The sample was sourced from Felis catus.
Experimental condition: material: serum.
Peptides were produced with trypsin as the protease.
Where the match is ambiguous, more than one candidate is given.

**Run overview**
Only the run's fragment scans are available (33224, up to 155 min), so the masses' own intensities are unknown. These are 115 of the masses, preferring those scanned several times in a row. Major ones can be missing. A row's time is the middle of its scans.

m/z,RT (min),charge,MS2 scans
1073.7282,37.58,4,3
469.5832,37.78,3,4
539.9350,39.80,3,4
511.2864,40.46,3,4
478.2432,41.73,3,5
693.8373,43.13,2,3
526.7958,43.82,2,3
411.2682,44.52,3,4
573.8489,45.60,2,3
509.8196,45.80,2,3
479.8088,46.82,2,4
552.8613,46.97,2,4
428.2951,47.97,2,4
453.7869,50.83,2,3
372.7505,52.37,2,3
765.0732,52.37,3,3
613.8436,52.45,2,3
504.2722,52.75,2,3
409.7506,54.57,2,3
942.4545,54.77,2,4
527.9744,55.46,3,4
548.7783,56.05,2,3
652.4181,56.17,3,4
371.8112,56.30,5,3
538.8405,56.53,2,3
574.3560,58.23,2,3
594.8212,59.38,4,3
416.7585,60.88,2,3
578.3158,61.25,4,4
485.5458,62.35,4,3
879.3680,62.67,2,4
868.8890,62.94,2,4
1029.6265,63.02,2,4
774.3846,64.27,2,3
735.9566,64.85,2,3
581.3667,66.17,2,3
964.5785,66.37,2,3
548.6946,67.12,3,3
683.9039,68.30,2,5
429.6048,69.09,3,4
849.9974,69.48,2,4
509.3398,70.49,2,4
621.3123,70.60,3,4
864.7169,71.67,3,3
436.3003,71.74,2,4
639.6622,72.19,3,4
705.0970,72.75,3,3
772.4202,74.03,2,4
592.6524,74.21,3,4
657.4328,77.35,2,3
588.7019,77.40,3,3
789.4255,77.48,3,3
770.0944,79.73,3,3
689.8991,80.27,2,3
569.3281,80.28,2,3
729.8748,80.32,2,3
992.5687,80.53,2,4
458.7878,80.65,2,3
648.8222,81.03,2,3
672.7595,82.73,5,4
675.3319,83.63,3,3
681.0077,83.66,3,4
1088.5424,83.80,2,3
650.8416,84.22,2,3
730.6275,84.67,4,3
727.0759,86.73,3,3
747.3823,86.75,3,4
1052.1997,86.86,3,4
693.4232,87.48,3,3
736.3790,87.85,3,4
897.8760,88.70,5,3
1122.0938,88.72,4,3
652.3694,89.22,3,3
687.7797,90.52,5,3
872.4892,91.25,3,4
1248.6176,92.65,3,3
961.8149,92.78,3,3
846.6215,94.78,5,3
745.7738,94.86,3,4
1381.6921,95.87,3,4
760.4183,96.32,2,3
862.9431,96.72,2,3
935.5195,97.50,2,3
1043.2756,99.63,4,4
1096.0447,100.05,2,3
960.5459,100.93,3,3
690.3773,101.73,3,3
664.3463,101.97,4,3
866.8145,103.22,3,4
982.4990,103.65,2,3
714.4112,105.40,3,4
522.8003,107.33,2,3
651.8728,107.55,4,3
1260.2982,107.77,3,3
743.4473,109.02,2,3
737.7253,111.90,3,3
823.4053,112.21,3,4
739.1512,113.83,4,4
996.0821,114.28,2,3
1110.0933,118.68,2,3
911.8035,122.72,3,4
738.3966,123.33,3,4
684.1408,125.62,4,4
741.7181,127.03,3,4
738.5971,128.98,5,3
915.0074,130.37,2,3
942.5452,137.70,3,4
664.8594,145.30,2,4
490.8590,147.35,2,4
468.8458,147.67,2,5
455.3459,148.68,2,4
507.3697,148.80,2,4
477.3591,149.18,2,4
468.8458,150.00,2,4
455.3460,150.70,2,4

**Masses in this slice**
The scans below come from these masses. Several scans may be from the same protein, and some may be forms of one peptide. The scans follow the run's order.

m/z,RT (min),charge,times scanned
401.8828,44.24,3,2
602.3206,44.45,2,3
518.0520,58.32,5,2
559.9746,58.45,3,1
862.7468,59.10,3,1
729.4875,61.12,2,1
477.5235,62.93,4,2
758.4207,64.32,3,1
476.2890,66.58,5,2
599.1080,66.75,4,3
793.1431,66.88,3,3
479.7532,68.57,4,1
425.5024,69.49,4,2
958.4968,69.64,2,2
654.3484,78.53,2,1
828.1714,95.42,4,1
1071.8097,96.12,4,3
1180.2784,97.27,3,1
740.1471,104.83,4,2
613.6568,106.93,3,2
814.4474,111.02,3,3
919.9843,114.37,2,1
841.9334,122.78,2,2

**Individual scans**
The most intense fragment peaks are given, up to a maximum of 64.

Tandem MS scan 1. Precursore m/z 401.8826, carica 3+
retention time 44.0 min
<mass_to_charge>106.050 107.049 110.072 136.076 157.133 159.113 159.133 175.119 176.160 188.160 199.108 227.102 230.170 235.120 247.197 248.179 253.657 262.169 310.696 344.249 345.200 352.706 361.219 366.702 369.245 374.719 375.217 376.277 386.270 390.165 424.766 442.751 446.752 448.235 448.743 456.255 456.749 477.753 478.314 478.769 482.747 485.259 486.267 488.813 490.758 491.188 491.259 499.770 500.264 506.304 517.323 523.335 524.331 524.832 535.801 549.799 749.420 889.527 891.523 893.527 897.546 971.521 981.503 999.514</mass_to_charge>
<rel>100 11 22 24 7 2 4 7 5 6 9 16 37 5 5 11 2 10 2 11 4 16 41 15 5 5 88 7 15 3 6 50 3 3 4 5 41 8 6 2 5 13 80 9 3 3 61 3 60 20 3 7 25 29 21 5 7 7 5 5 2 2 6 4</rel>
Best match: (+229.16)-RHPEYSVS (confidence 0.99)
Explained peaks:
m/z 106.050: y1
m/z 110.072: Imm-H
m/z 136.076: Imm-Y
m/z 199.108: internal PE-CO
m/z 227.102: internal PE
m/z 230.170: intact tag
m/z 235.120: internal HP
m/z 253.657: b2-NH3 2+
m/z 262.169: b2 2+
m/z 310.696: b3 2+
m/z 366.702: b4-NH3 2+
m/z 375.217: b4 2+
m/z 386.270: b1
m/z 390.165: internal PEY
m/z 448.235: b5-NH3 2+
m/z 456.749: b5 2+
m/z 491.259: b6-H2O 2+
m/z 500.264: b6 2+
m/z 506.304: b2-NH3
m/z 523.335: b2
m/z 549.799: b7 2+
m/z 749.420: b4
m/z 971.521: a6
m/z 981.503: b6-H2O
m/z 999.514: b6

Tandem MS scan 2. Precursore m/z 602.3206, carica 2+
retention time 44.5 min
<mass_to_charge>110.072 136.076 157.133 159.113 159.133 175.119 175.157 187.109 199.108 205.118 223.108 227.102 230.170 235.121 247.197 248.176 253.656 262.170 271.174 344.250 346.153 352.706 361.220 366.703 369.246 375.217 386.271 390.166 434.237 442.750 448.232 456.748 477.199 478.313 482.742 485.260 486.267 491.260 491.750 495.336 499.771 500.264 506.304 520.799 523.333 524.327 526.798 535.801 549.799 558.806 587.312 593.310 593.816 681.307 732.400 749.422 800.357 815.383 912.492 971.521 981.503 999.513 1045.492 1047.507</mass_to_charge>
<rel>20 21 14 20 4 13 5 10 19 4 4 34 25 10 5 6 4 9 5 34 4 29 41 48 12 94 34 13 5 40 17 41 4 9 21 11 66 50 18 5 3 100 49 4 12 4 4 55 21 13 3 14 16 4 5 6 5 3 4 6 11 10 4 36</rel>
Same neutral mass as scan 1, at another charge and at about the same time. Shared peaks include scan 1's b1, b2, b4, b4 2+, b5 2+, b6, b6 2+ and b7 2+.
Best match: (+229.16)-RHPEYSVS (confidence 0.98)
Explained peaks:
m/z 110.072: Imm-H
m/z 136.076: Imm-Y
m/z 187.109: y2-H2O
m/z 199.108: internal PE-CO
m/z 205.118: y2
m/z 227.102: internal PE
m/z 230.170: intact tag
m/z 235.121: internal HP
m/z 366.703: b4-NH3 2+
m/z 375.217: b4 2+
m/z 386.271: b1
m/z 390.166: internal PEY
m/z 448.232: b5-NH3 2+
m/z 456.748: b5 2+
m/z 477.199: internal PEYS
m/z 491.260: b6-H2O 2+
m/z 491.750: b6-NH3 2+
m/z 495.336: a2
m/z 500.264: b6 2+
m/z 506.304: b2-NH3
m/z 523.333: b2
m/z 549.799: b7 2+
m/z 593.310: precursor-H2O 2+
m/z 593.816: precursor-H2O 2+ M+1
m/z 681.307: y6
m/z 732.400: b4-NH3
m/z 749.422: b4
m/z 800.357: y7-H2O
m/z 912.492: b5
m/z 971.521: a6
m/z 981.503: b6-H2O
m/z 999.513: b6

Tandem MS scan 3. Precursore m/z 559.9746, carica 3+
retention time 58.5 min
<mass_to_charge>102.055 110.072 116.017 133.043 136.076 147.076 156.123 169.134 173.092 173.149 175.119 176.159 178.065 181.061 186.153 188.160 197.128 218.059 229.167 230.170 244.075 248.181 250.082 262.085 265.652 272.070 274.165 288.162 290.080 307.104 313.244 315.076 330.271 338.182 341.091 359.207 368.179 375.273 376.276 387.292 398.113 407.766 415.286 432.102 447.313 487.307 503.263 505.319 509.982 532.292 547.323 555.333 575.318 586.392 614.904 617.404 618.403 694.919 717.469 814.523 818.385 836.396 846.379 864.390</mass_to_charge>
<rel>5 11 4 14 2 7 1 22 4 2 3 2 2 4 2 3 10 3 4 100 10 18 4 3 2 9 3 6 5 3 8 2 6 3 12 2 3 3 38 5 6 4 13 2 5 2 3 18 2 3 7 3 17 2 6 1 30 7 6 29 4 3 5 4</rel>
Best match: EC(+57.02)C(+57.02)GK(+229.16)PVLEK(+229.16) (confidence 0.99)
Explained peaks:
m/z 102.055: a1
m/z 133.043: Imm-C(cam)
m/z 230.170: intact tag
m/z 262.085: a2
m/z 272.070: b2-H2O
m/z 290.080: b2
m/z 376.276: y1
m/z 407.766: y5 2+
m/z 432.102: b3-H2O
m/z 487.307: y2-H2O
m/z 505.319: y2
m/z 575.318: internal C(+57.02)GK(+229.16)
m/z 586.392: y6 2+
m/z 614.904: y7 2+
m/z 618.403: y3
m/z 694.919: y8 2+
m/z 717.469: y4
m/z 814.523: y5
m/z 836.396: a5
m/z 846.379: b5-H2O
m/z 864.390: b5

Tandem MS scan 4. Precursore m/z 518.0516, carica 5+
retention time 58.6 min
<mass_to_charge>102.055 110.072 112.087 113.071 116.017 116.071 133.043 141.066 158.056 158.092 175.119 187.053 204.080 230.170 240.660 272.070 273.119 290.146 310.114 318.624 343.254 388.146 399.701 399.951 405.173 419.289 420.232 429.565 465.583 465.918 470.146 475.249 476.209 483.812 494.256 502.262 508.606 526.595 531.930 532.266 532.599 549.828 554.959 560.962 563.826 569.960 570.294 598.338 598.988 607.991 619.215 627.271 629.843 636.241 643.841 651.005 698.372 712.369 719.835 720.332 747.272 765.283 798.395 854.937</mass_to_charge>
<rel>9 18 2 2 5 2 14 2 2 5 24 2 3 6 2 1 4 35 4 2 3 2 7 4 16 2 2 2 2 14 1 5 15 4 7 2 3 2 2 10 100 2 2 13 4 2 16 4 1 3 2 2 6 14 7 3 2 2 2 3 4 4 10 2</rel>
Best match: (+229.16)-IHK(+229.16)EC(+57.02)C(+57.02)HGDLLEC(+57.02)ADDR (confidence 0.99)
Explained peaks:
m/z 102.055: Imm-E
m/z 110.072: Imm-H
m/z 112.087: Imm-R-NH3
m/z 133.043: Imm-C(cam)
m/z 158.092: y1-NH3
m/z 175.119: y1
m/z 230.170: intact tag
m/z 240.660: b2 2+
m/z 273.119: y2-NH3
m/z 290.146: y2
m/z 310.114: y5-NH3 2+
m/z 318.624: y5 2+
m/z 343.254: b1
m/z 388.146: y3-NH3
m/z 405.173: y3
m/z 419.289: b3 2+
m/z 429.565: b6 3+
m/z 470.146: internal C(+57.02)HGD
m/z 475.249: b7 3+
m/z 476.209: y4
m/z 483.812: b4 2+
m/z 494.256: b8 3+
m/z 532.599: b9 3+
m/z 563.826: b5 2+
m/z 570.294: b10 3+
m/z 607.991: b11 3+
m/z 619.215: y5-NH3
m/z 636.241: y5
m/z 643.841: b6 2+
m/z 651.005: b12 3+
m/z 712.369: b7 2+
m/z 747.272: y6-H2O
m/z 765.283: y6
m/z 798.395: b9 2+
m/z 854.937: b10 2+

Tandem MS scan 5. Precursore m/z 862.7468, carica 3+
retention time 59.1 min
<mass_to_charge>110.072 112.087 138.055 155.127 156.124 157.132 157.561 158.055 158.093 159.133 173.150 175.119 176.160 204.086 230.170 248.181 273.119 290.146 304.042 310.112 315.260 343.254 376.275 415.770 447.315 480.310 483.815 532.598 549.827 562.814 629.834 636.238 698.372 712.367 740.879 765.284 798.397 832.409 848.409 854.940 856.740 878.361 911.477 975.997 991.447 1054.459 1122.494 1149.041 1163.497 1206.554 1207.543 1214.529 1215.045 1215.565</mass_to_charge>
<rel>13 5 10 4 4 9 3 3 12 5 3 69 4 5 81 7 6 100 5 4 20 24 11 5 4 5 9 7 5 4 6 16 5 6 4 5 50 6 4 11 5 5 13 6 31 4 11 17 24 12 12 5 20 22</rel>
The same neutral mass as scan 4, in a different charge state. Recurring here: that scan's b4 2+, b7 2+, b9 2+, b10 2+, y1, y2, y5 and y6.
Best match: (+229.16)-IHK(+229.16)EC(+57.02)C(+57.02)HGDLLEC(+57.02)ADDR (confidence 0.99)
Explained peaks:
m/z 110.072: Imm-H
m/z 112.087: Imm-R-NH3
m/z 158.093: y1-NH3
m/z 175.119: y1
m/z 230.170: intact tag
m/z 273.119: y2-NH3
m/z 290.146: y2
m/z 310.112: y5-NH3 2+
m/z 315.260: a1
m/z 343.254: b1
m/z 480.310: b2
m/z 483.815: b4 2+
m/z 636.238: y5
m/z 712.367: b7 2+
m/z 740.879: b8 2+
m/z 765.284: y6
m/z 798.397: b9 2+
m/z 854.940: b10 2+
m/z 856.740: precursor-H2O 3+
m/z 878.361: y7
m/z 911.477: b11 2+
m/z 975.997: b12 2+
m/z 991.447: y8
m/z 1122.494: y16 2+
m/z 1149.041: b15 2+
m/z 1163.497: y10
m/z 1206.554: b16 2+

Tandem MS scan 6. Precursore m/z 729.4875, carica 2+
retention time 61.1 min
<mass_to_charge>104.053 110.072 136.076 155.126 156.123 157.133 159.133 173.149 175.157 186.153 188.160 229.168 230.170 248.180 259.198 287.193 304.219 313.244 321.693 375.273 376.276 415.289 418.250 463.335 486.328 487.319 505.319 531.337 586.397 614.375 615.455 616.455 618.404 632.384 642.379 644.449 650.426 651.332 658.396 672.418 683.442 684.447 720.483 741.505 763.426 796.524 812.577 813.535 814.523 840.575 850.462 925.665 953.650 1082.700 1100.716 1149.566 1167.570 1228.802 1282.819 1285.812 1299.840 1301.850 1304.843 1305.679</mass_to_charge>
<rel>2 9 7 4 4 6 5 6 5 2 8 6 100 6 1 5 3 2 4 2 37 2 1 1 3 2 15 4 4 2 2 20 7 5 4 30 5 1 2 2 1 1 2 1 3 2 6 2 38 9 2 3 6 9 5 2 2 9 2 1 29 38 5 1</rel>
Relative to scan 3, this peptide measures about 219.94 Da lighter. Recurring here: that scan's y1, y2, y3, y5 and y6 2+. Shifted by that mass: that scan's b5 to 644.449 (b2 here).
Best match: (+229.16)-GK(+229.16)PVLEK(+229.16) (confidence 0.98)
Explained peaks:
m/z 230.170: intact tag
m/z 259.198: a1
m/z 287.193: b1
m/z 376.276: y1
m/z 505.319: y2
m/z 586.397: y6 2+
m/z 616.455: a2
m/z 618.404: y3
m/z 644.449: b2
m/z 720.483: precursor-H2O 2+
m/z 741.505: b3
m/z 796.524: y5-H2O
m/z 812.577: a4
m/z 814.523: y5
m/z 840.575: b4
m/z 925.665: a5
m/z 953.650: b5
m/z 1082.700: b6

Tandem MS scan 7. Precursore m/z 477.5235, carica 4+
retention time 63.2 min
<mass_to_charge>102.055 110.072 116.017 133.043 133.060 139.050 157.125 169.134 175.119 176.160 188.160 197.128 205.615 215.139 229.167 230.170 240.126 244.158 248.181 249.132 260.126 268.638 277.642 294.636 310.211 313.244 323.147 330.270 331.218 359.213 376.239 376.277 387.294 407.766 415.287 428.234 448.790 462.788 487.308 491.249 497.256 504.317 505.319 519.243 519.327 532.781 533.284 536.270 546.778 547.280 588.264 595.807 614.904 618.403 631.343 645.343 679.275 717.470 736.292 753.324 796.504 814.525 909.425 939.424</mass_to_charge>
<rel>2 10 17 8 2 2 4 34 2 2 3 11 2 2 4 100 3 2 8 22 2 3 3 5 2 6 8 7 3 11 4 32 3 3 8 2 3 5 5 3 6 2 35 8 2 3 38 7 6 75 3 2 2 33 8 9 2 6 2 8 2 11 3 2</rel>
Compared with scan 3, the neutral mass is about 229.16 Da heavier. Shared peaks include scan 3's y1, y2, y3, y4, y5, y5 2+ and y7 2+. Shifted by that mass: that scan's b2 to 519.243.
Best match: (+229.16)-EC(+57.02)C(+57.02)GK(+229.16)PVLEK(+229.16) (confidence 0.99)
Explained peaks:
m/z 102.055: Imm-E
m/z 133.043: Imm-C(cam)
m/z 230.170: intact tag
m/z 244.158: y2-H2O 2+
m/z 310.211: internal PVL
m/z 331.218: a1
m/z 359.213: b1
m/z 376.277: y1
m/z 407.766: y5 2+
m/z 487.308: y2-H2O
m/z 491.249: a2
m/z 505.319: y2
m/z 519.243: b2
m/z 547.280: b5 2+
m/z 595.807: b6 2+
m/z 614.904: y7 2+
m/z 618.403: y3
m/z 645.343: b7 2+
m/z 679.275: b3
m/z 717.470: y4
m/z 736.292: b4
m/z 814.525: y5

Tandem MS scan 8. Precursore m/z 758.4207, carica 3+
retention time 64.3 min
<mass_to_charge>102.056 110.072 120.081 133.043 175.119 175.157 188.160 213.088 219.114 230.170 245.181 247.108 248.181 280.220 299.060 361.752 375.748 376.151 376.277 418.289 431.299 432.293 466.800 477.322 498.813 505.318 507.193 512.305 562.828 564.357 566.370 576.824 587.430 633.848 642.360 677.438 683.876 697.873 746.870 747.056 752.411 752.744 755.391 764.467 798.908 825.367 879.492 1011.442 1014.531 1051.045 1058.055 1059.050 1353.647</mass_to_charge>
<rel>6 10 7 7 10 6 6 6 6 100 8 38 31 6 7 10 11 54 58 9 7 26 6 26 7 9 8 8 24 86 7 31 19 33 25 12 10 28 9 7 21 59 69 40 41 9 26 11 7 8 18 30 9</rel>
Best match: (+229.16)-K(+229.16)YIC(+57.02)ENQDSISTK(+229.16) (confidence 0.99)
Explained peaks:
m/z 102.056: Imm-E
m/z 133.043: Imm-C(cam)
m/z 230.170: intact tag
m/z 375.748: b2 2+
m/z 376.277: y1
m/z 432.293: b3 2+
m/z 477.322: y2
m/z 512.305: b4 2+
m/z 564.357: y3
m/z 576.824: b5 2+
m/z 587.430: b1
m/z 633.848: b6 2+
m/z 677.438: y4
m/z 697.873: b7 2+
m/z 746.870: b8-NH3 2+
m/z 752.411: precursor-H2O 3+
m/z 752.744: precursor-NH3 3+
m/z 755.391: b8 2+
m/z 764.467: y5
m/z 798.908: b9 2+
m/z 879.492: y6

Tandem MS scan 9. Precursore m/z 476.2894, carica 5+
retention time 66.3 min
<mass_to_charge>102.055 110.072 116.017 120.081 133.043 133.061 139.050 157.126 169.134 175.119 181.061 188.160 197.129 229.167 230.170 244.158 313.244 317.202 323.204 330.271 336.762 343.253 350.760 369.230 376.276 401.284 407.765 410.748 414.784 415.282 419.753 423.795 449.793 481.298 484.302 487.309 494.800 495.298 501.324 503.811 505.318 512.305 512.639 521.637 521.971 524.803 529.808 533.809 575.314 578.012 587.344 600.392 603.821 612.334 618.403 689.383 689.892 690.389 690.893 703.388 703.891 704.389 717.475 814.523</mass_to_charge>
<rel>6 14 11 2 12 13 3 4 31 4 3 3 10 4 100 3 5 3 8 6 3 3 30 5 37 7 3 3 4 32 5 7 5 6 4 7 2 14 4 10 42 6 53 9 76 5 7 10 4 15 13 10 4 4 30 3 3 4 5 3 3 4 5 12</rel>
Relative to scan 7, the neutral mass is about 470.35 Da heavier. Shared peaks include that scan's y1, y2, y3, y4, y5 and y5 2+.
Best match: (+229.16)-LK(+229.16)EC(+57.02)C(+57.02)GK(+229.16)PVLEK(+229.16) (confidence 0.99)
Explained peaks:
m/z 102.055: Imm-E
m/z 133.043: Imm-C(cam)
m/z 169.134: internal PV-CO
m/z 197.129: internal PV
m/z 230.170: intact tag
m/z 244.158: y2-H2O 2+
m/z 343.253: b1
m/z 350.760: b2 2+
m/z 376.276: y1
m/z 407.765: y5 2+
m/z 415.282: b3 2+
m/z 487.309: y2-H2O
m/z 495.298: b4 2+
m/z 505.318: y2
m/z 521.971: b7 3+
m/z 575.314: b5 2+
m/z 587.344: b9 3+
m/z 600.392: y3-H2O
m/z 603.821: b6 2+
m/z 618.403: y3
m/z 717.475: y4
m/z 814.523: y5

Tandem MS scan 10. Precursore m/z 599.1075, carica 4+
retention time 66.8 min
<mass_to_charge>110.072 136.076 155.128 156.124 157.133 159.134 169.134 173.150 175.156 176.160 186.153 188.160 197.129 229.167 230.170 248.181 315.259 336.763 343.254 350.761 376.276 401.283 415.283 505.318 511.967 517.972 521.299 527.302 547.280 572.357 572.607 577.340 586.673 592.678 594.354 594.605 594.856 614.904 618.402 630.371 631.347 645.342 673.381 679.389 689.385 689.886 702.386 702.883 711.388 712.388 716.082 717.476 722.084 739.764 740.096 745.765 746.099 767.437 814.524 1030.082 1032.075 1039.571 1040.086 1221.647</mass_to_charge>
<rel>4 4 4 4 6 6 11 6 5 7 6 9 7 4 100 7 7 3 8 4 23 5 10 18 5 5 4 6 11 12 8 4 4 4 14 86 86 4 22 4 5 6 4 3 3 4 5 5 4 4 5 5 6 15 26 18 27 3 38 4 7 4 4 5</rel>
Best match: unassigned

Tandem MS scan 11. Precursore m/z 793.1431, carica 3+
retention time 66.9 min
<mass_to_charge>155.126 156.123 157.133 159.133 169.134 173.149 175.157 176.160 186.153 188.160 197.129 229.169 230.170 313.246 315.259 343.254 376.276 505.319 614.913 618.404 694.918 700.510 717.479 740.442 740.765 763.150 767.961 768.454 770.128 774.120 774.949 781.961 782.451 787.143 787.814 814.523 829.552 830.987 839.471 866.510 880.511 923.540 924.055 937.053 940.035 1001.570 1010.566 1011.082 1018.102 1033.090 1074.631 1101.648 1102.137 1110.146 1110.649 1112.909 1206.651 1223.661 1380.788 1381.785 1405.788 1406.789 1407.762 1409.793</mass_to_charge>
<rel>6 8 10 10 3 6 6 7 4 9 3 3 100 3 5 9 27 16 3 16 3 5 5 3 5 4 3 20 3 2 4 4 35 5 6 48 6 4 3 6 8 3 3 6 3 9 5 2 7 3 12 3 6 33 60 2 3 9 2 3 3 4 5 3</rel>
Same neutral mass as scan 9, at another charge. Recurring here: that scan's b1, y1, y2, y3, y4 and y5.
Best match: (+229.16)-LK(+229.16)EC(+57.02)C(+57.02)GK(+229.16)PVLEK(+229.16) (confidence 0.99)
Explained peaks:
m/z 230.170: intact tag
m/z 315.259: a1
m/z 343.254: b1
m/z 376.276: y1
m/z 505.319: y2
m/z 614.913: y7 2+
m/z 618.404: y3
m/z 694.918: y8 2+
m/z 700.510: b2
m/z 717.479: y4
m/z 774.949: y9 2+
m/z 782.451: b7 2+
m/z 787.143: precursor-H2O 3+
m/z 814.523: y5
m/z 829.552: b3
m/z 830.987: b8 2+
m/z 839.471: y10 2+
m/z 880.511: b9 2+
m/z 937.053: b10 2+
m/z 1001.570: b11 2+
m/z 1018.102: y11 2+
m/z 1206.651: b6

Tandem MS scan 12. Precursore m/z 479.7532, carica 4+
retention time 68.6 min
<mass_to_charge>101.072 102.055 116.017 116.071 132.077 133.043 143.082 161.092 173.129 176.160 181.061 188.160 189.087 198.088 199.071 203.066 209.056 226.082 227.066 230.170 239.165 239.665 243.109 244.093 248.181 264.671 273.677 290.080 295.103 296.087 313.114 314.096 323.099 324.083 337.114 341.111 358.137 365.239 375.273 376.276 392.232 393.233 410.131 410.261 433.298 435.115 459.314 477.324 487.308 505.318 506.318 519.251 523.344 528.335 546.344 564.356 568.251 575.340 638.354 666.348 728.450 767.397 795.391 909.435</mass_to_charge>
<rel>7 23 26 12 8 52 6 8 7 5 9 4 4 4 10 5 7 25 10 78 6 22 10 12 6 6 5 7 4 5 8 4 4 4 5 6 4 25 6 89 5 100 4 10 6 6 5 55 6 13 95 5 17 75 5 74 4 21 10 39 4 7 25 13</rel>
Against scan 8, this peptide measures about 357.26 Da lighter. Recurring here: scan 8's y1, y2 and y3.
Best match: (+229.16)-YIC(+57.02)ENQDSISTK(+229.16) (confidence 0.99)
Explained peaks:
m/z 101.072: Imm-Q
m/z 102.055: Imm-E
m/z 133.043: Imm-C(cam)
m/z 161.092: internal ST-CO
m/z 189.087: internal ST
m/z 203.066: internal DS
m/z 226.082: internal EN-H2O
m/z 230.170: intact tag
m/z 239.165: y2 2+
m/z 243.109: internal NQ
m/z 244.093: internal EN
m/z 273.677: y3-H2O 2+
m/z 290.080: internal C(+57.02)E
m/z 358.137: internal NQD
m/z 365.239: a1
m/z 376.276: y1
m/z 393.233: b1
m/z 459.314: y2-H2O
m/z 477.324: y2
m/z 506.318: b2
m/z 546.344: y3-H2O
m/z 564.356: y3
m/z 638.354: a3
m/z 666.348: b3
m/z 767.397: a4
m/z 795.391: b4
m/z 909.435: b5

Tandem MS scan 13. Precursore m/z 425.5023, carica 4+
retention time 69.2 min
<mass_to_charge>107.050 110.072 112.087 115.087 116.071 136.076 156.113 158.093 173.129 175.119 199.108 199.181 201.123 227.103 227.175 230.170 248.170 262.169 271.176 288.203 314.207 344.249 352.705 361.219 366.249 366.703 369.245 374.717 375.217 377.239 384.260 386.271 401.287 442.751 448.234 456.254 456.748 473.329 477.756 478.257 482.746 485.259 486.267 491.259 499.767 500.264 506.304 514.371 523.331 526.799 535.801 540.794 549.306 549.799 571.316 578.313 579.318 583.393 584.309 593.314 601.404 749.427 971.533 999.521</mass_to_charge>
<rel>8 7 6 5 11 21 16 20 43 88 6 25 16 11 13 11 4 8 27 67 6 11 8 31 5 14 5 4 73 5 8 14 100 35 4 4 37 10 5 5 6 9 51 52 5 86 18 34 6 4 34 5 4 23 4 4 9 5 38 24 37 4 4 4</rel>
Relative to scan 2, the neutral mass is about 495.35 Da heavier. Shared peaks include scan 2's b1, b2, b4, b4 2+, b5 2+, b6, b6 2+ and b7 2+.
Best match: (+229.16)-RHPEYSVSLLLR (confidence 0.99)
Explained peaks:
m/z 110.072: Imm-H
m/z 112.087: Imm-R-NH3
m/z 136.076: Imm-Y
m/z 158.093: y1-NH3
m/z 173.129: internal SL-CO
m/z 175.119: y1
m/z 199.108: internal PE-CO
m/z 199.181: internal LL-CO
m/z 201.123: internal SL
m/z 227.103: internal PE
m/z 227.175: internal LL
m/z 230.170: intact tag
m/z 262.169: b2 2+
m/z 271.176: y2-NH3
m/z 288.203: y2
m/z 314.207: internal SLL
m/z 366.703: b4-NH3 2+
m/z 375.217: b4 2+
m/z 384.260: y3-NH3
m/z 386.271: b1
m/z 401.287: y3
m/z 448.234: b5-NH3 2+
m/z 456.748: b5 2+
m/z 491.259: b6-H2O 2+
m/z 500.264: b6 2+
m/z 506.304: b2-NH3
m/z 514.371: y4
m/z 523.331: b2
m/z 540.794: b7-H2O 2+
m/z 549.799: b7 2+
m/z 583.393: y5-H2O
m/z 584.309: b8-H2O 2+
m/z 593.314: b8 2+
m/z 601.404: y5
m/z 749.427: b4
m/z 971.533: a6
m/z 999.521: b6

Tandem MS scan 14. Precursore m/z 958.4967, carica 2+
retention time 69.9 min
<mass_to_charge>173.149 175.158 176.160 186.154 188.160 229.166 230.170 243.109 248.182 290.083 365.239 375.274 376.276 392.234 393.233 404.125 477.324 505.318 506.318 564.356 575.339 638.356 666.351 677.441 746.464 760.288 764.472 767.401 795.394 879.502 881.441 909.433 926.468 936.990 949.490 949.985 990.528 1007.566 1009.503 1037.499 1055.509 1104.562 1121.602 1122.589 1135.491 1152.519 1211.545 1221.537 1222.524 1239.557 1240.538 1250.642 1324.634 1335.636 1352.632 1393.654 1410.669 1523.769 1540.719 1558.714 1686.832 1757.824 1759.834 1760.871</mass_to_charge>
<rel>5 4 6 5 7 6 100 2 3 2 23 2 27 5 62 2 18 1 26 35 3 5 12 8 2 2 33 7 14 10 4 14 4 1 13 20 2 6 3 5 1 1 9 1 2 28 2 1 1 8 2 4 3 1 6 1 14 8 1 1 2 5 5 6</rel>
Same neutral mass as scan 12, in a different charge state. Shared peaks include that scan's b1, b2, b3, b4, b5, y1, y2 and y3.
Best match: (+229.16)-YIC(+57.02)ENQDSISTK(+229.16) (confidence 0.99)
Explained peaks:
m/z 230.170: intact tag
m/z 243.109: internal NQ
m/z 290.083: internal C(+57.02)E
m/z 365.239: a1
m/z 376.276: y1
m/z 393.233: b1
m/z 404.125: internal C(+57.02)EN
m/z 477.324: y2
m/z 506.318: b2
m/z 564.356: y3
m/z 638.356: a3
m/z 666.351: b3
m/z 677.441: y4
m/z 746.464: y5-H2O
m/z 764.472: y5
m/z 767.401: a4
m/z 795.394: b4
m/z 879.502: y6
m/z 881.441: a5
m/z 909.433: b5
m/z 949.490: precursor-H2O 2+
m/z 949.985: precursor-NH3 2+
m/z 990.528: y7-NH3
m/z 1007.566: y7
m/z 1009.503: a6
m/z 1037.499: b6
m/z 1104.562: y8-NH3
m/z 1121.602: y8
m/z 1135.491: b7-NH3
m/z 1152.519: b7
m/z 1221.537: b8-H2O
m/z 1222.524: b8-NH3
m/z 1239.557: b8
m/z 1250.642: y9
m/z 1324.634: a9
m/z 1352.632: b9
m/z 1393.654: y10-NH3
m/z 1410.669: y10
m/z 1523.769: y11
m/z 1540.719: b11

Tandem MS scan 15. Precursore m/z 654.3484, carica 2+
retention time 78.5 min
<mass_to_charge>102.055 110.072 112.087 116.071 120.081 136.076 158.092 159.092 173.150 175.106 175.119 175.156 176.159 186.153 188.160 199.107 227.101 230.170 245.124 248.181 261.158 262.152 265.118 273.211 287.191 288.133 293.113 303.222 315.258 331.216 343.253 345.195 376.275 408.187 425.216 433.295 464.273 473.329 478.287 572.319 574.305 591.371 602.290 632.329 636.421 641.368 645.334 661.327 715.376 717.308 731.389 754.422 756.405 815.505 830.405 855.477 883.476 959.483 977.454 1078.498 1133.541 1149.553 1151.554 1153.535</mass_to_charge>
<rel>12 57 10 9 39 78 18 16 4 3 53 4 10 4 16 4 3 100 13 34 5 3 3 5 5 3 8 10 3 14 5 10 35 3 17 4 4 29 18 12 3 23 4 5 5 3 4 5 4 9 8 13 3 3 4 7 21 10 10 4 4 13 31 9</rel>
Best match: (+229.16)-TFLYEYSR (confidence 0.99)
Explained peaks:
m/z 102.055: Imm-E
m/z 112.087: Imm-R-NH3
m/z 120.081: Imm-F
m/z 136.076: Imm-Y
m/z 158.092: y1-NH3
m/z 175.119: y1
m/z 230.170: intact tag
m/z 245.124: y2-NH3
m/z 262.152: y2
m/z 303.222: a1
m/z 331.216: b1
m/z 408.187: y3-NH3
m/z 425.216: y3
m/z 478.287: b2
m/z 591.371: b3
m/z 645.334: precursor-H2O 2+
m/z 830.405: y6
m/z 855.477: a5
m/z 883.476: b5

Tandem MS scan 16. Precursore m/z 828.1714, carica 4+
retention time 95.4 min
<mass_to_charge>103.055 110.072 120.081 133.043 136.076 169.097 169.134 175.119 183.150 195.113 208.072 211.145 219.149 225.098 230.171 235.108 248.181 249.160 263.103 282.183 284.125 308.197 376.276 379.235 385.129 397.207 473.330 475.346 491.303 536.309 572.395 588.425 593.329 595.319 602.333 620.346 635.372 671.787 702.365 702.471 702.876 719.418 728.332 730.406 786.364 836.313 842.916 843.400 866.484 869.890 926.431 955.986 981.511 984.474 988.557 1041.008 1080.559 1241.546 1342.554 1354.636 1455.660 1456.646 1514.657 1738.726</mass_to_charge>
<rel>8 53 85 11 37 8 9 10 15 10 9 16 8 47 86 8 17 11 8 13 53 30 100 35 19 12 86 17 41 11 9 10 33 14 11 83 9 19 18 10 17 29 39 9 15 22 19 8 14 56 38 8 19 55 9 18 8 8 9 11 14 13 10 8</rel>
Best match: SHC(+57.02)ISEVERDELPADLPPLAVDFVEDK(+229.16) (confidence 0.99)
Explained peaks:
m/z 110.072: Imm-H
m/z 120.081: Imm-F
m/z 133.043: Imm-C(cam)
m/z 169.097: internal PA
m/z 183.150: internal LP-CO
m/z 195.113: internal PP
m/z 211.145: internal LP
m/z 225.098: b2
m/z 230.171: intact tag
m/z 235.108: internal DF-CO
m/z 263.103: internal DF
m/z 282.183: internal LPA
m/z 284.125: internal PAD
m/z 308.197: internal LPP
m/z 376.276: y1
m/z 379.235: internal PPLA
m/z 385.129: b3
m/z 397.207: internal LPAD
m/z 491.303: y2
m/z 593.329: internal PPLAVD
m/z 602.333: y3-H2O
m/z 620.346: y3
m/z 671.787: b11 2+
m/z 719.418: y4
m/z 728.332: b12 2+
m/z 866.484: y5
m/z 869.890: b15 2+
m/z 926.431: b16 2+
m/z 981.511: y6
m/z 1455.660: b12

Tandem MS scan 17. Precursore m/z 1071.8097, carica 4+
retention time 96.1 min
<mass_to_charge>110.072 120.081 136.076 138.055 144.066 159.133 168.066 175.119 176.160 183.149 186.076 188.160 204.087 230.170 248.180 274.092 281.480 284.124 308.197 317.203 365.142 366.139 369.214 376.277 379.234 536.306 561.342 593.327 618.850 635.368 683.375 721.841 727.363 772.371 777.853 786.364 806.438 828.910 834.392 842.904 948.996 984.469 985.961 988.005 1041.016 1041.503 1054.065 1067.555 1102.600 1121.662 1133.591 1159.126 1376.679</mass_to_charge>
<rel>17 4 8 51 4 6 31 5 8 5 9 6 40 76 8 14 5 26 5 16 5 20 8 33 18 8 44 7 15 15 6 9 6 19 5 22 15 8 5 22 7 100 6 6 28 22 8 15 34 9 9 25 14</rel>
Best match: (+229.16)-SHC(+57.02)ISEVERDELPADLPPLAVDFVEDK(+229.16)EVC(+57.02)K(+229.16) (confidence 0.99)
Explained peaks:
m/z 110.072: Imm-H
m/z 120.081: Imm-F
m/z 230.170: intact tag
m/z 284.124: internal PAD
m/z 308.197: internal LPP
m/z 317.203: b1
m/z 376.277: y1
m/z 379.234: internal PPLA
m/z 536.306: y2
m/z 561.342: y5 2+
m/z 593.327: internal PPLAVD
m/z 618.850: y6 2+
m/z 635.368: y3
m/z 683.375: y7 2+
m/z 721.841: b10 2+
m/z 727.363: b4
m/z 777.853: b11-NH3 2+
m/z 786.364: b11 2+
m/z 806.438: y9 2+
m/z 834.392: b12-NH3 2+
m/z 842.904: b12 2+
m/z 948.996: y12 2+
m/z 984.469: b15 2+
m/z 1041.016: b16 2+
m/z 1054.065: y14 2+
m/z 1067.555: precursor-NH3 4+
m/z 1102.600: y15 2+
m/z 1121.662: y5
m/z 1159.126: y16 2+

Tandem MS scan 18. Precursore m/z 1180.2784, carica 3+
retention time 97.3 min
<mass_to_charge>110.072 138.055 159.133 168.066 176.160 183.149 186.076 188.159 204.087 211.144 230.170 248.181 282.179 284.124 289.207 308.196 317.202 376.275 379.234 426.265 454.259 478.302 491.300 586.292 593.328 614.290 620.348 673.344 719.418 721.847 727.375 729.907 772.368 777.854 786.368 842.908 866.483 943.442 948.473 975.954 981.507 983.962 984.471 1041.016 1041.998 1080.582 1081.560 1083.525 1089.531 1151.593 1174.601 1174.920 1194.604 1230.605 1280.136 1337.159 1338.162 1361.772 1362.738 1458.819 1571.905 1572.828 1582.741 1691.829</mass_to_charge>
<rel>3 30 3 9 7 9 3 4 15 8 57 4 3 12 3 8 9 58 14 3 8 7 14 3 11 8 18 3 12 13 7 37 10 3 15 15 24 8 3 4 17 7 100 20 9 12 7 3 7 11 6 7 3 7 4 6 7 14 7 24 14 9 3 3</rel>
Compared with scan 16, the neutral mass is about 229.16 Da heavier. Recurring here: scan 16's y1, y2, y3, y4, y5 and y6. Moved by the same mass, divided by the ion's charge: that scan's b2 to 454.259, b3 to 614.290, b11 2+ to 786.368, b12 2+ to 842.908, b15 2+ to 984.471.
Best match: (+229.16)-SHC(+57.02)ISEVERDELPADLPPLAVDFVEDK(+229.16) (confidence 0.99)
Explained peaks:
m/z 110.072: Imm-H
m/z 183.149: internal LP-CO
m/z 211.144: internal LP
m/z 230.170: intact tag
m/z 282.179: internal LPA
m/z 284.124: internal PAD
m/z 289.207: a1
m/z 308.196: internal LPP
m/z 317.202: b1
m/z 376.275: y1
m/z 379.234: internal PPLA
m/z 426.265: a2
m/z 454.259: b2
m/z 478.302: internal PPLAV
m/z 491.300: y2
m/z 586.292: b8 2+
m/z 593.328: internal PPLAVD
m/z 614.290: b3
m/z 620.348: y3
m/z 719.418: y4
m/z 721.847: b10 2+
m/z 727.375: b4
m/z 729.907: y11 2+
m/z 777.854: b11-NH3 2+
m/z 786.368: b11 2+
m/z 842.908: b12 2+
m/z 866.483: y5
m/z 943.442: b6
m/z 975.954: b15-NH3 2+
m/z 981.507: y6
m/z 984.471: b15 2+
m/z 1041.016: b16 2+
m/z 1080.582: y7
m/z 1089.531: b17 2+
m/z 1151.593: y8
m/z 1174.601: precursor-NH3 3+
m/z 1194.604: b19 2+
m/z 1337.159: b22 2+
m/z 1361.772: y10
m/z 1458.819: y11
m/z 1571.905: y12

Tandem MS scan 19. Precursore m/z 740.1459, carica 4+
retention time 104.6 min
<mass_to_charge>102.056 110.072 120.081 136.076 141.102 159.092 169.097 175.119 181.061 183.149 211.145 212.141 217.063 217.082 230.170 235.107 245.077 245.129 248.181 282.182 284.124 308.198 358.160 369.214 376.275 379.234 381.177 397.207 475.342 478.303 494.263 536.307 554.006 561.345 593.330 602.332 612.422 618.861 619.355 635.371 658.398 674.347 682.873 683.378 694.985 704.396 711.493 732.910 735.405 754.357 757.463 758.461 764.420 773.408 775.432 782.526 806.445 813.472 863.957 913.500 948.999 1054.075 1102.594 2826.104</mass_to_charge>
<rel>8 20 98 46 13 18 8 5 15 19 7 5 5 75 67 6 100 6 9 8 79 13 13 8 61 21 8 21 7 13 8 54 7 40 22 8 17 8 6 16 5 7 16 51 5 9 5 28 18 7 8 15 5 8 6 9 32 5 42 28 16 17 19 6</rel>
Relative to scan 17, this peptide measures about 1326.66 Da lighter. The peaks in common include that scan's y3, y5 2+, y6 2+, y7 2+, y9 2+, y12 2+, y14 2+ and y15 2+.
Best match: DELPADLPPLAVDFVEDK(+229.16)EVC(+57.02)K(+229.16) (confidence 0.99)
Explained peaks:
m/z 102.056: Imm-E
m/z 120.081: Imm-F
m/z 141.102: internal PA-CO
m/z 169.097: internal PA
m/z 183.149: internal LP-CO
m/z 211.145: internal LP
m/z 217.082: a2
m/z 230.170: intact tag
m/z 245.077: b2
m/z 282.182: internal LPA
m/z 284.124: internal PAD
m/z 308.198: internal LPP
m/z 358.160: b3
m/z 376.275: y1
m/z 379.234: internal PPLA
m/z 397.207: internal LPAD
m/z 478.303: internal PPLAV
m/z 494.263: internal PADLP
m/z 536.307: y2
m/z 561.345: y5 2+
m/z 593.330: internal PPLAVD
m/z 602.332: internal EDK(+229.16)
m/z 618.861: y6 2+
m/z 635.371: y3
m/z 683.378: y7 2+
m/z 732.910: y8 2+
m/z 735.405: y15 3+
m/z 754.357: b7
m/z 764.420: y4
m/z 806.445: y9 2+
m/z 863.957: y10 2+
m/z 913.500: y11 2+
m/z 948.999: y12 2+
m/z 1054.075: y14 2+
m/z 1102.594: y15 2+

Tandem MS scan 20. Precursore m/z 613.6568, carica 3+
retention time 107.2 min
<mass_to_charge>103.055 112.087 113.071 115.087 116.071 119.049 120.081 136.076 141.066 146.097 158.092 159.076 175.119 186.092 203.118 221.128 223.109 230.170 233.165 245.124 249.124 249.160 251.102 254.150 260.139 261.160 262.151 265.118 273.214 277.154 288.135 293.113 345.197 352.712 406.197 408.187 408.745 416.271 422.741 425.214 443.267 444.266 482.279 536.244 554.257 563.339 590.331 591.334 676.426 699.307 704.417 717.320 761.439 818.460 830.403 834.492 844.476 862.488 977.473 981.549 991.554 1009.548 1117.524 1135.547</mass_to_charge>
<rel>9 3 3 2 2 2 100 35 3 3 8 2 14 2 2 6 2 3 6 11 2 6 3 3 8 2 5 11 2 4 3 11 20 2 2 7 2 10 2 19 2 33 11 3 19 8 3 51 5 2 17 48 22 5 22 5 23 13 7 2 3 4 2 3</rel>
Against scan 15, the neutral mass is about 531.27 Da heavier. Recurring here: scan 15's y1, y2, y3 and y6. Moved by the same mass: that scan's b1 to 862.488 (b6 here), b2 to 1009.548 (b7 here).
Best match: (+229.16)-DVFLGTFLYEYSR (confidence 0.99)
Explained peaks:
m/z 112.087: Imm-R-NH3
m/z 120.081: Imm-F
m/z 136.076: Imm-Y
m/z 141.066: internal GT-H2O
m/z 158.092: y1-NH3
m/z 159.076: internal GT
m/z 175.119: y1
m/z 221.128: internal TF-CO
m/z 223.109: internal YS-CO
m/z 230.170: intact tag
m/z 233.165: internal FL-CO
m/z 245.124: y2-NH3
m/z 249.124: internal TF
m/z 249.160: internal LY-CO
m/z 251.102: internal YS
m/z 261.160: internal FL
m/z 262.151: y2
m/z 265.118: internal YE-CO
m/z 277.154: internal LY
m/z 293.113: internal YE
m/z 345.197: b1
m/z 406.197: internal LYE
m/z 408.187: y3-NH3
m/z 416.271: a2
m/z 425.214: y3
m/z 444.266: b2
m/z 536.244: y4-H2O
m/z 554.257: y4
m/z 563.339: a3
m/z 591.334: b3
m/z 676.426: a4
m/z 699.307: y5-H2O
m/z 704.417: b4
m/z 717.320: y5
m/z 761.439: b5
m/z 830.403: y6
m/z 834.492: a6
m/z 844.476: b6-H2O
m/z 862.488: b6
m/z 977.473: y7
m/z 991.554: b7-H2O
m/z 1009.548: b7
m/z 1117.524: y9-H2O
m/z 1135.547: y9

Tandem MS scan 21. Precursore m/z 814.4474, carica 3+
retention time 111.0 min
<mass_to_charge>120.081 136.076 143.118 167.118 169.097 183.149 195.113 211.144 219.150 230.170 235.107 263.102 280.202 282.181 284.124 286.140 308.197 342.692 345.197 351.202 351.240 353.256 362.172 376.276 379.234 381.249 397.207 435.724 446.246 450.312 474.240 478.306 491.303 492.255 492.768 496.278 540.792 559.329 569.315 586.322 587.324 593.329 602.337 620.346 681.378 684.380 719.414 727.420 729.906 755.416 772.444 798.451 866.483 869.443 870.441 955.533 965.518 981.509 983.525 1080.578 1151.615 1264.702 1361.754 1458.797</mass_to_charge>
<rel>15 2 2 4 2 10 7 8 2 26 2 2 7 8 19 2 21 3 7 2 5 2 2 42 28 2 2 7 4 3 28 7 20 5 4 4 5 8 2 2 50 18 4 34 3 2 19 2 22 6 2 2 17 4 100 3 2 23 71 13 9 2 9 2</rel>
Relative to scan 16, the neutral mass is about 868.34 Da lighter. Recurring here: scan 16's y1, y2, y3, y4, y5 and y6. Moved by the same mass: that scan's b12 to 587.324 (b3 here).
Best match: (+229.16)-DELPADLPPLAVDFVEDK(+229.16) (confidence 0.99)
Explained peaks:
m/z 120.081: Imm-F
m/z 167.118: internal PP-CO
m/z 169.097: internal PA
m/z 183.149: internal LP-CO
m/z 195.113: internal PP
m/z 211.144: internal LP
m/z 230.170: intact tag
m/z 235.107: internal DF-CO
m/z 263.102: internal DF
m/z 282.181: internal LPA
m/z 284.124: internal PAD
m/z 286.140: internal AVD
m/z 308.197: internal LPP
m/z 345.197: b1
m/z 351.202: y4-H2O 2+
m/z 362.172: internal VDF
m/z 376.276: y1
m/z 379.234: internal PPLA
m/z 381.249: internal PLAV
m/z 397.207: internal LPAD
m/z 446.246: a2
m/z 474.240: b2
m/z 478.306: internal PPLAV
m/z 491.303: y2
m/z 496.278: internal PLAVD
m/z 540.792: y7 2+
m/z 559.329: a3
m/z 569.315: b3-H2O
m/z 587.324: b3
m/z 593.329: internal PPLAVD
m/z 602.337: y3-H2O
m/z 620.346: y3
m/z 681.378: y10 2+
m/z 684.380: b4
m/z 719.414: y4
m/z 727.420: a5
m/z 729.906: y11 2+
m/z 755.416: b5
m/z 866.483: y5
m/z 870.441: b6
m/z 955.533: a7
m/z 965.518: b7-H2O
m/z 981.509: y6
m/z 983.525: b7
m/z 1080.578: b8
m/z 1151.615: y8
m/z 1264.702: y9
m/z 1361.754: b11
m/z 1458.797: y11

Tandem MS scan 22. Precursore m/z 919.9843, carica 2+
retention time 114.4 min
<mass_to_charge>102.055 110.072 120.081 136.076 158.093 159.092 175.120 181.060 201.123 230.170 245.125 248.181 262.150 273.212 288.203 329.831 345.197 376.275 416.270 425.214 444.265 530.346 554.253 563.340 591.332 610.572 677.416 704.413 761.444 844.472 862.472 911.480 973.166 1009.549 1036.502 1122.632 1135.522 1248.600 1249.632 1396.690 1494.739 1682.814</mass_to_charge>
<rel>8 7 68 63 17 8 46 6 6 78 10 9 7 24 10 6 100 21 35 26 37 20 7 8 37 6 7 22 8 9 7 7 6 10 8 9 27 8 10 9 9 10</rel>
Same neutral mass as scan 20, in a different charge state, but 7 min later. The peaks in common include that scan's b5, b6, b7, y1, y2, y3, y4 and y9.
Best match: (+229.16)-DVFLGTFLYEYSR (confidence 0.99)
Explained peaks:
m/z 102.055: Imm-E
m/z 120.081: Imm-F
m/z 136.076: Imm-Y
m/z 158.093: y1-NH3
m/z 175.120: y1
m/z 230.170: intact tag
m/z 245.125: y2-NH3
m/z 262.150: y2
m/z 345.197: b1
m/z 416.270: a2
m/z 425.214: y3
m/z 444.265: b2
m/z 554.253: y4
m/z 563.340: a3
m/z 591.332: b3
m/z 704.413: b4
m/z 761.444: b5
m/z 844.472: b6-H2O
m/z 862.472: b6
m/z 911.480: precursor-NH3 2+
m/z 1009.549: b7
m/z 1122.632: b8
m/z 1135.522: y9
m/z 1494.739: y12

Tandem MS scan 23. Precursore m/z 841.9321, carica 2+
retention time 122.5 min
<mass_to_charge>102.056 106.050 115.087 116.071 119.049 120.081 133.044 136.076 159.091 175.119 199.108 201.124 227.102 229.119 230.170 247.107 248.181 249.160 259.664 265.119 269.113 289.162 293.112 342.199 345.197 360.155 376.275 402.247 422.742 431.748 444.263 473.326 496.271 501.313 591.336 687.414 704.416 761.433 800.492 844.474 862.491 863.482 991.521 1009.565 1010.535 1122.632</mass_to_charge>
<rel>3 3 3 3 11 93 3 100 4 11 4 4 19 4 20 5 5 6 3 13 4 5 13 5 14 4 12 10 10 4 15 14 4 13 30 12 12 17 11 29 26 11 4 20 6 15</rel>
Relative to scan 20, this peptide measures about 156.10 Da lighter. Recurring here: that scan's b1, b2, b3, b4, b5, b6 and b7. Shifted by that mass: that scan's y2 to 106.050 (y1 here), y3 to 269.113 (y2 here).
Best match: (+229.16)-DVFLGTFLYEYS (confidence 0.99)
Explained peaks:
m/z 102.056: Imm-E
m/z 106.050: y1
m/z 120.081: Imm-F
m/z 136.076: Imm-Y
m/z 230.170: intact tag
m/z 265.119: internal YE-CO
m/z 269.113: y2
m/z 293.112: internal YE
m/z 345.197: b1
m/z 444.263: b2
m/z 591.336: b3
m/z 704.416: b4
m/z 761.433: b5
m/z 844.474: b6-H2O
m/z 862.491: b6
m/z 1009.565: b7
m/z 1122.632: b8

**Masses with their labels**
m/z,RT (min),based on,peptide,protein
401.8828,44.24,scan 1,(+229.16)-RHPEYSVS,ALB
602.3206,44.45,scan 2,(+229.16)-RHPEYSVS,ALB
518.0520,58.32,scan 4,(+229.16)-IHK(+229.16)EC(+57.02)C(+57.02)HGDLLEC(+57.02)ADDR,ALB
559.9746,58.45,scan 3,EC(+57.02)C(+57.02)GK(+229.16)PVLEK(+229.16),ALB
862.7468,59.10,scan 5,(+229.16)-IHK(+229.16)EC(+57.02)C(+57.02)HGDLLEC(+57.02)ADDR,ALB
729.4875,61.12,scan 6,(+229.16)-GK(+229.16)PVLEK(+229.16),ALB
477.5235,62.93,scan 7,(+229.16)-EC(+57.02)C(+57.02)GK(+229.16)PVLEK(+229.16),ALB
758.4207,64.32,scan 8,(+229.16)-K(+229.16)YIC(+57.02)ENQDSISTK(+229.16),ALB
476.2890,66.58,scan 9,(+229.16)-LK(+229.16)EC(+57.02)C(+57.02)GK(+229.16)PVLEK(+229.16),ALB
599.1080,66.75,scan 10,unassigned,-
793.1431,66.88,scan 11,(+229.16)-LK(+229.16)EC(+57.02)C(+57.02)GK(+229.16)PVLEK(+229.16),ALB
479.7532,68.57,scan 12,(+229.16)-YIC(+57.02)ENQDSISTK(+229.16),ALB
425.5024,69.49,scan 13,(+229.16)-RHPEYSVSLLLR,ALB
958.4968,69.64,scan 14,(+229.16)-YIC(+57.02)ENQDSISTK(+229.16),ALB
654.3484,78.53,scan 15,(+229.16)-TFLYEYSR,ALB
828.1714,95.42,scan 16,SHC(+57.02)ISEVERDELPADLPPLAVDFVEDK(+229.16),ALB
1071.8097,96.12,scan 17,(+229.16)-SHC(+57.02)ISEVERDELPADLPPLAVDFVEDK(+229.16)EVC(+57.02)K(+229.16),ALB
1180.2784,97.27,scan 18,(+229.16)-SHC(+57.02)ISEVERDELPADLPPLAVDFVEDK(+229.16),ALB
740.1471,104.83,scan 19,DELPADLPPLAVDFVEDK(+229.16)EVC(+57.02)K(+229.16),ALB
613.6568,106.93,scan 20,(+229.16)-DVFLGTFLYEYSR,ALB
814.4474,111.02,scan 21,(+229.16)-DELPADLPPLAVDFVEDK(+229.16),ALB
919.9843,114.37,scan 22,(+229.16)-DVFLGTFLYEYSR,ALB
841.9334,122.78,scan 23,(+229.16)-DVFLGTFLYEYS,ALB

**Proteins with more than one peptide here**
- Scans 1, 2, 3, 4, 5, 6, 7, 8, 9, 11, 12, 13, 14, 15, 16, 17, 18, 19, 20, 21, 22 and 23: 15 peptides of Albumin (ALB, P49064). These scans cover residues 265-281, 286-341 and 348-372 of its 608 residues.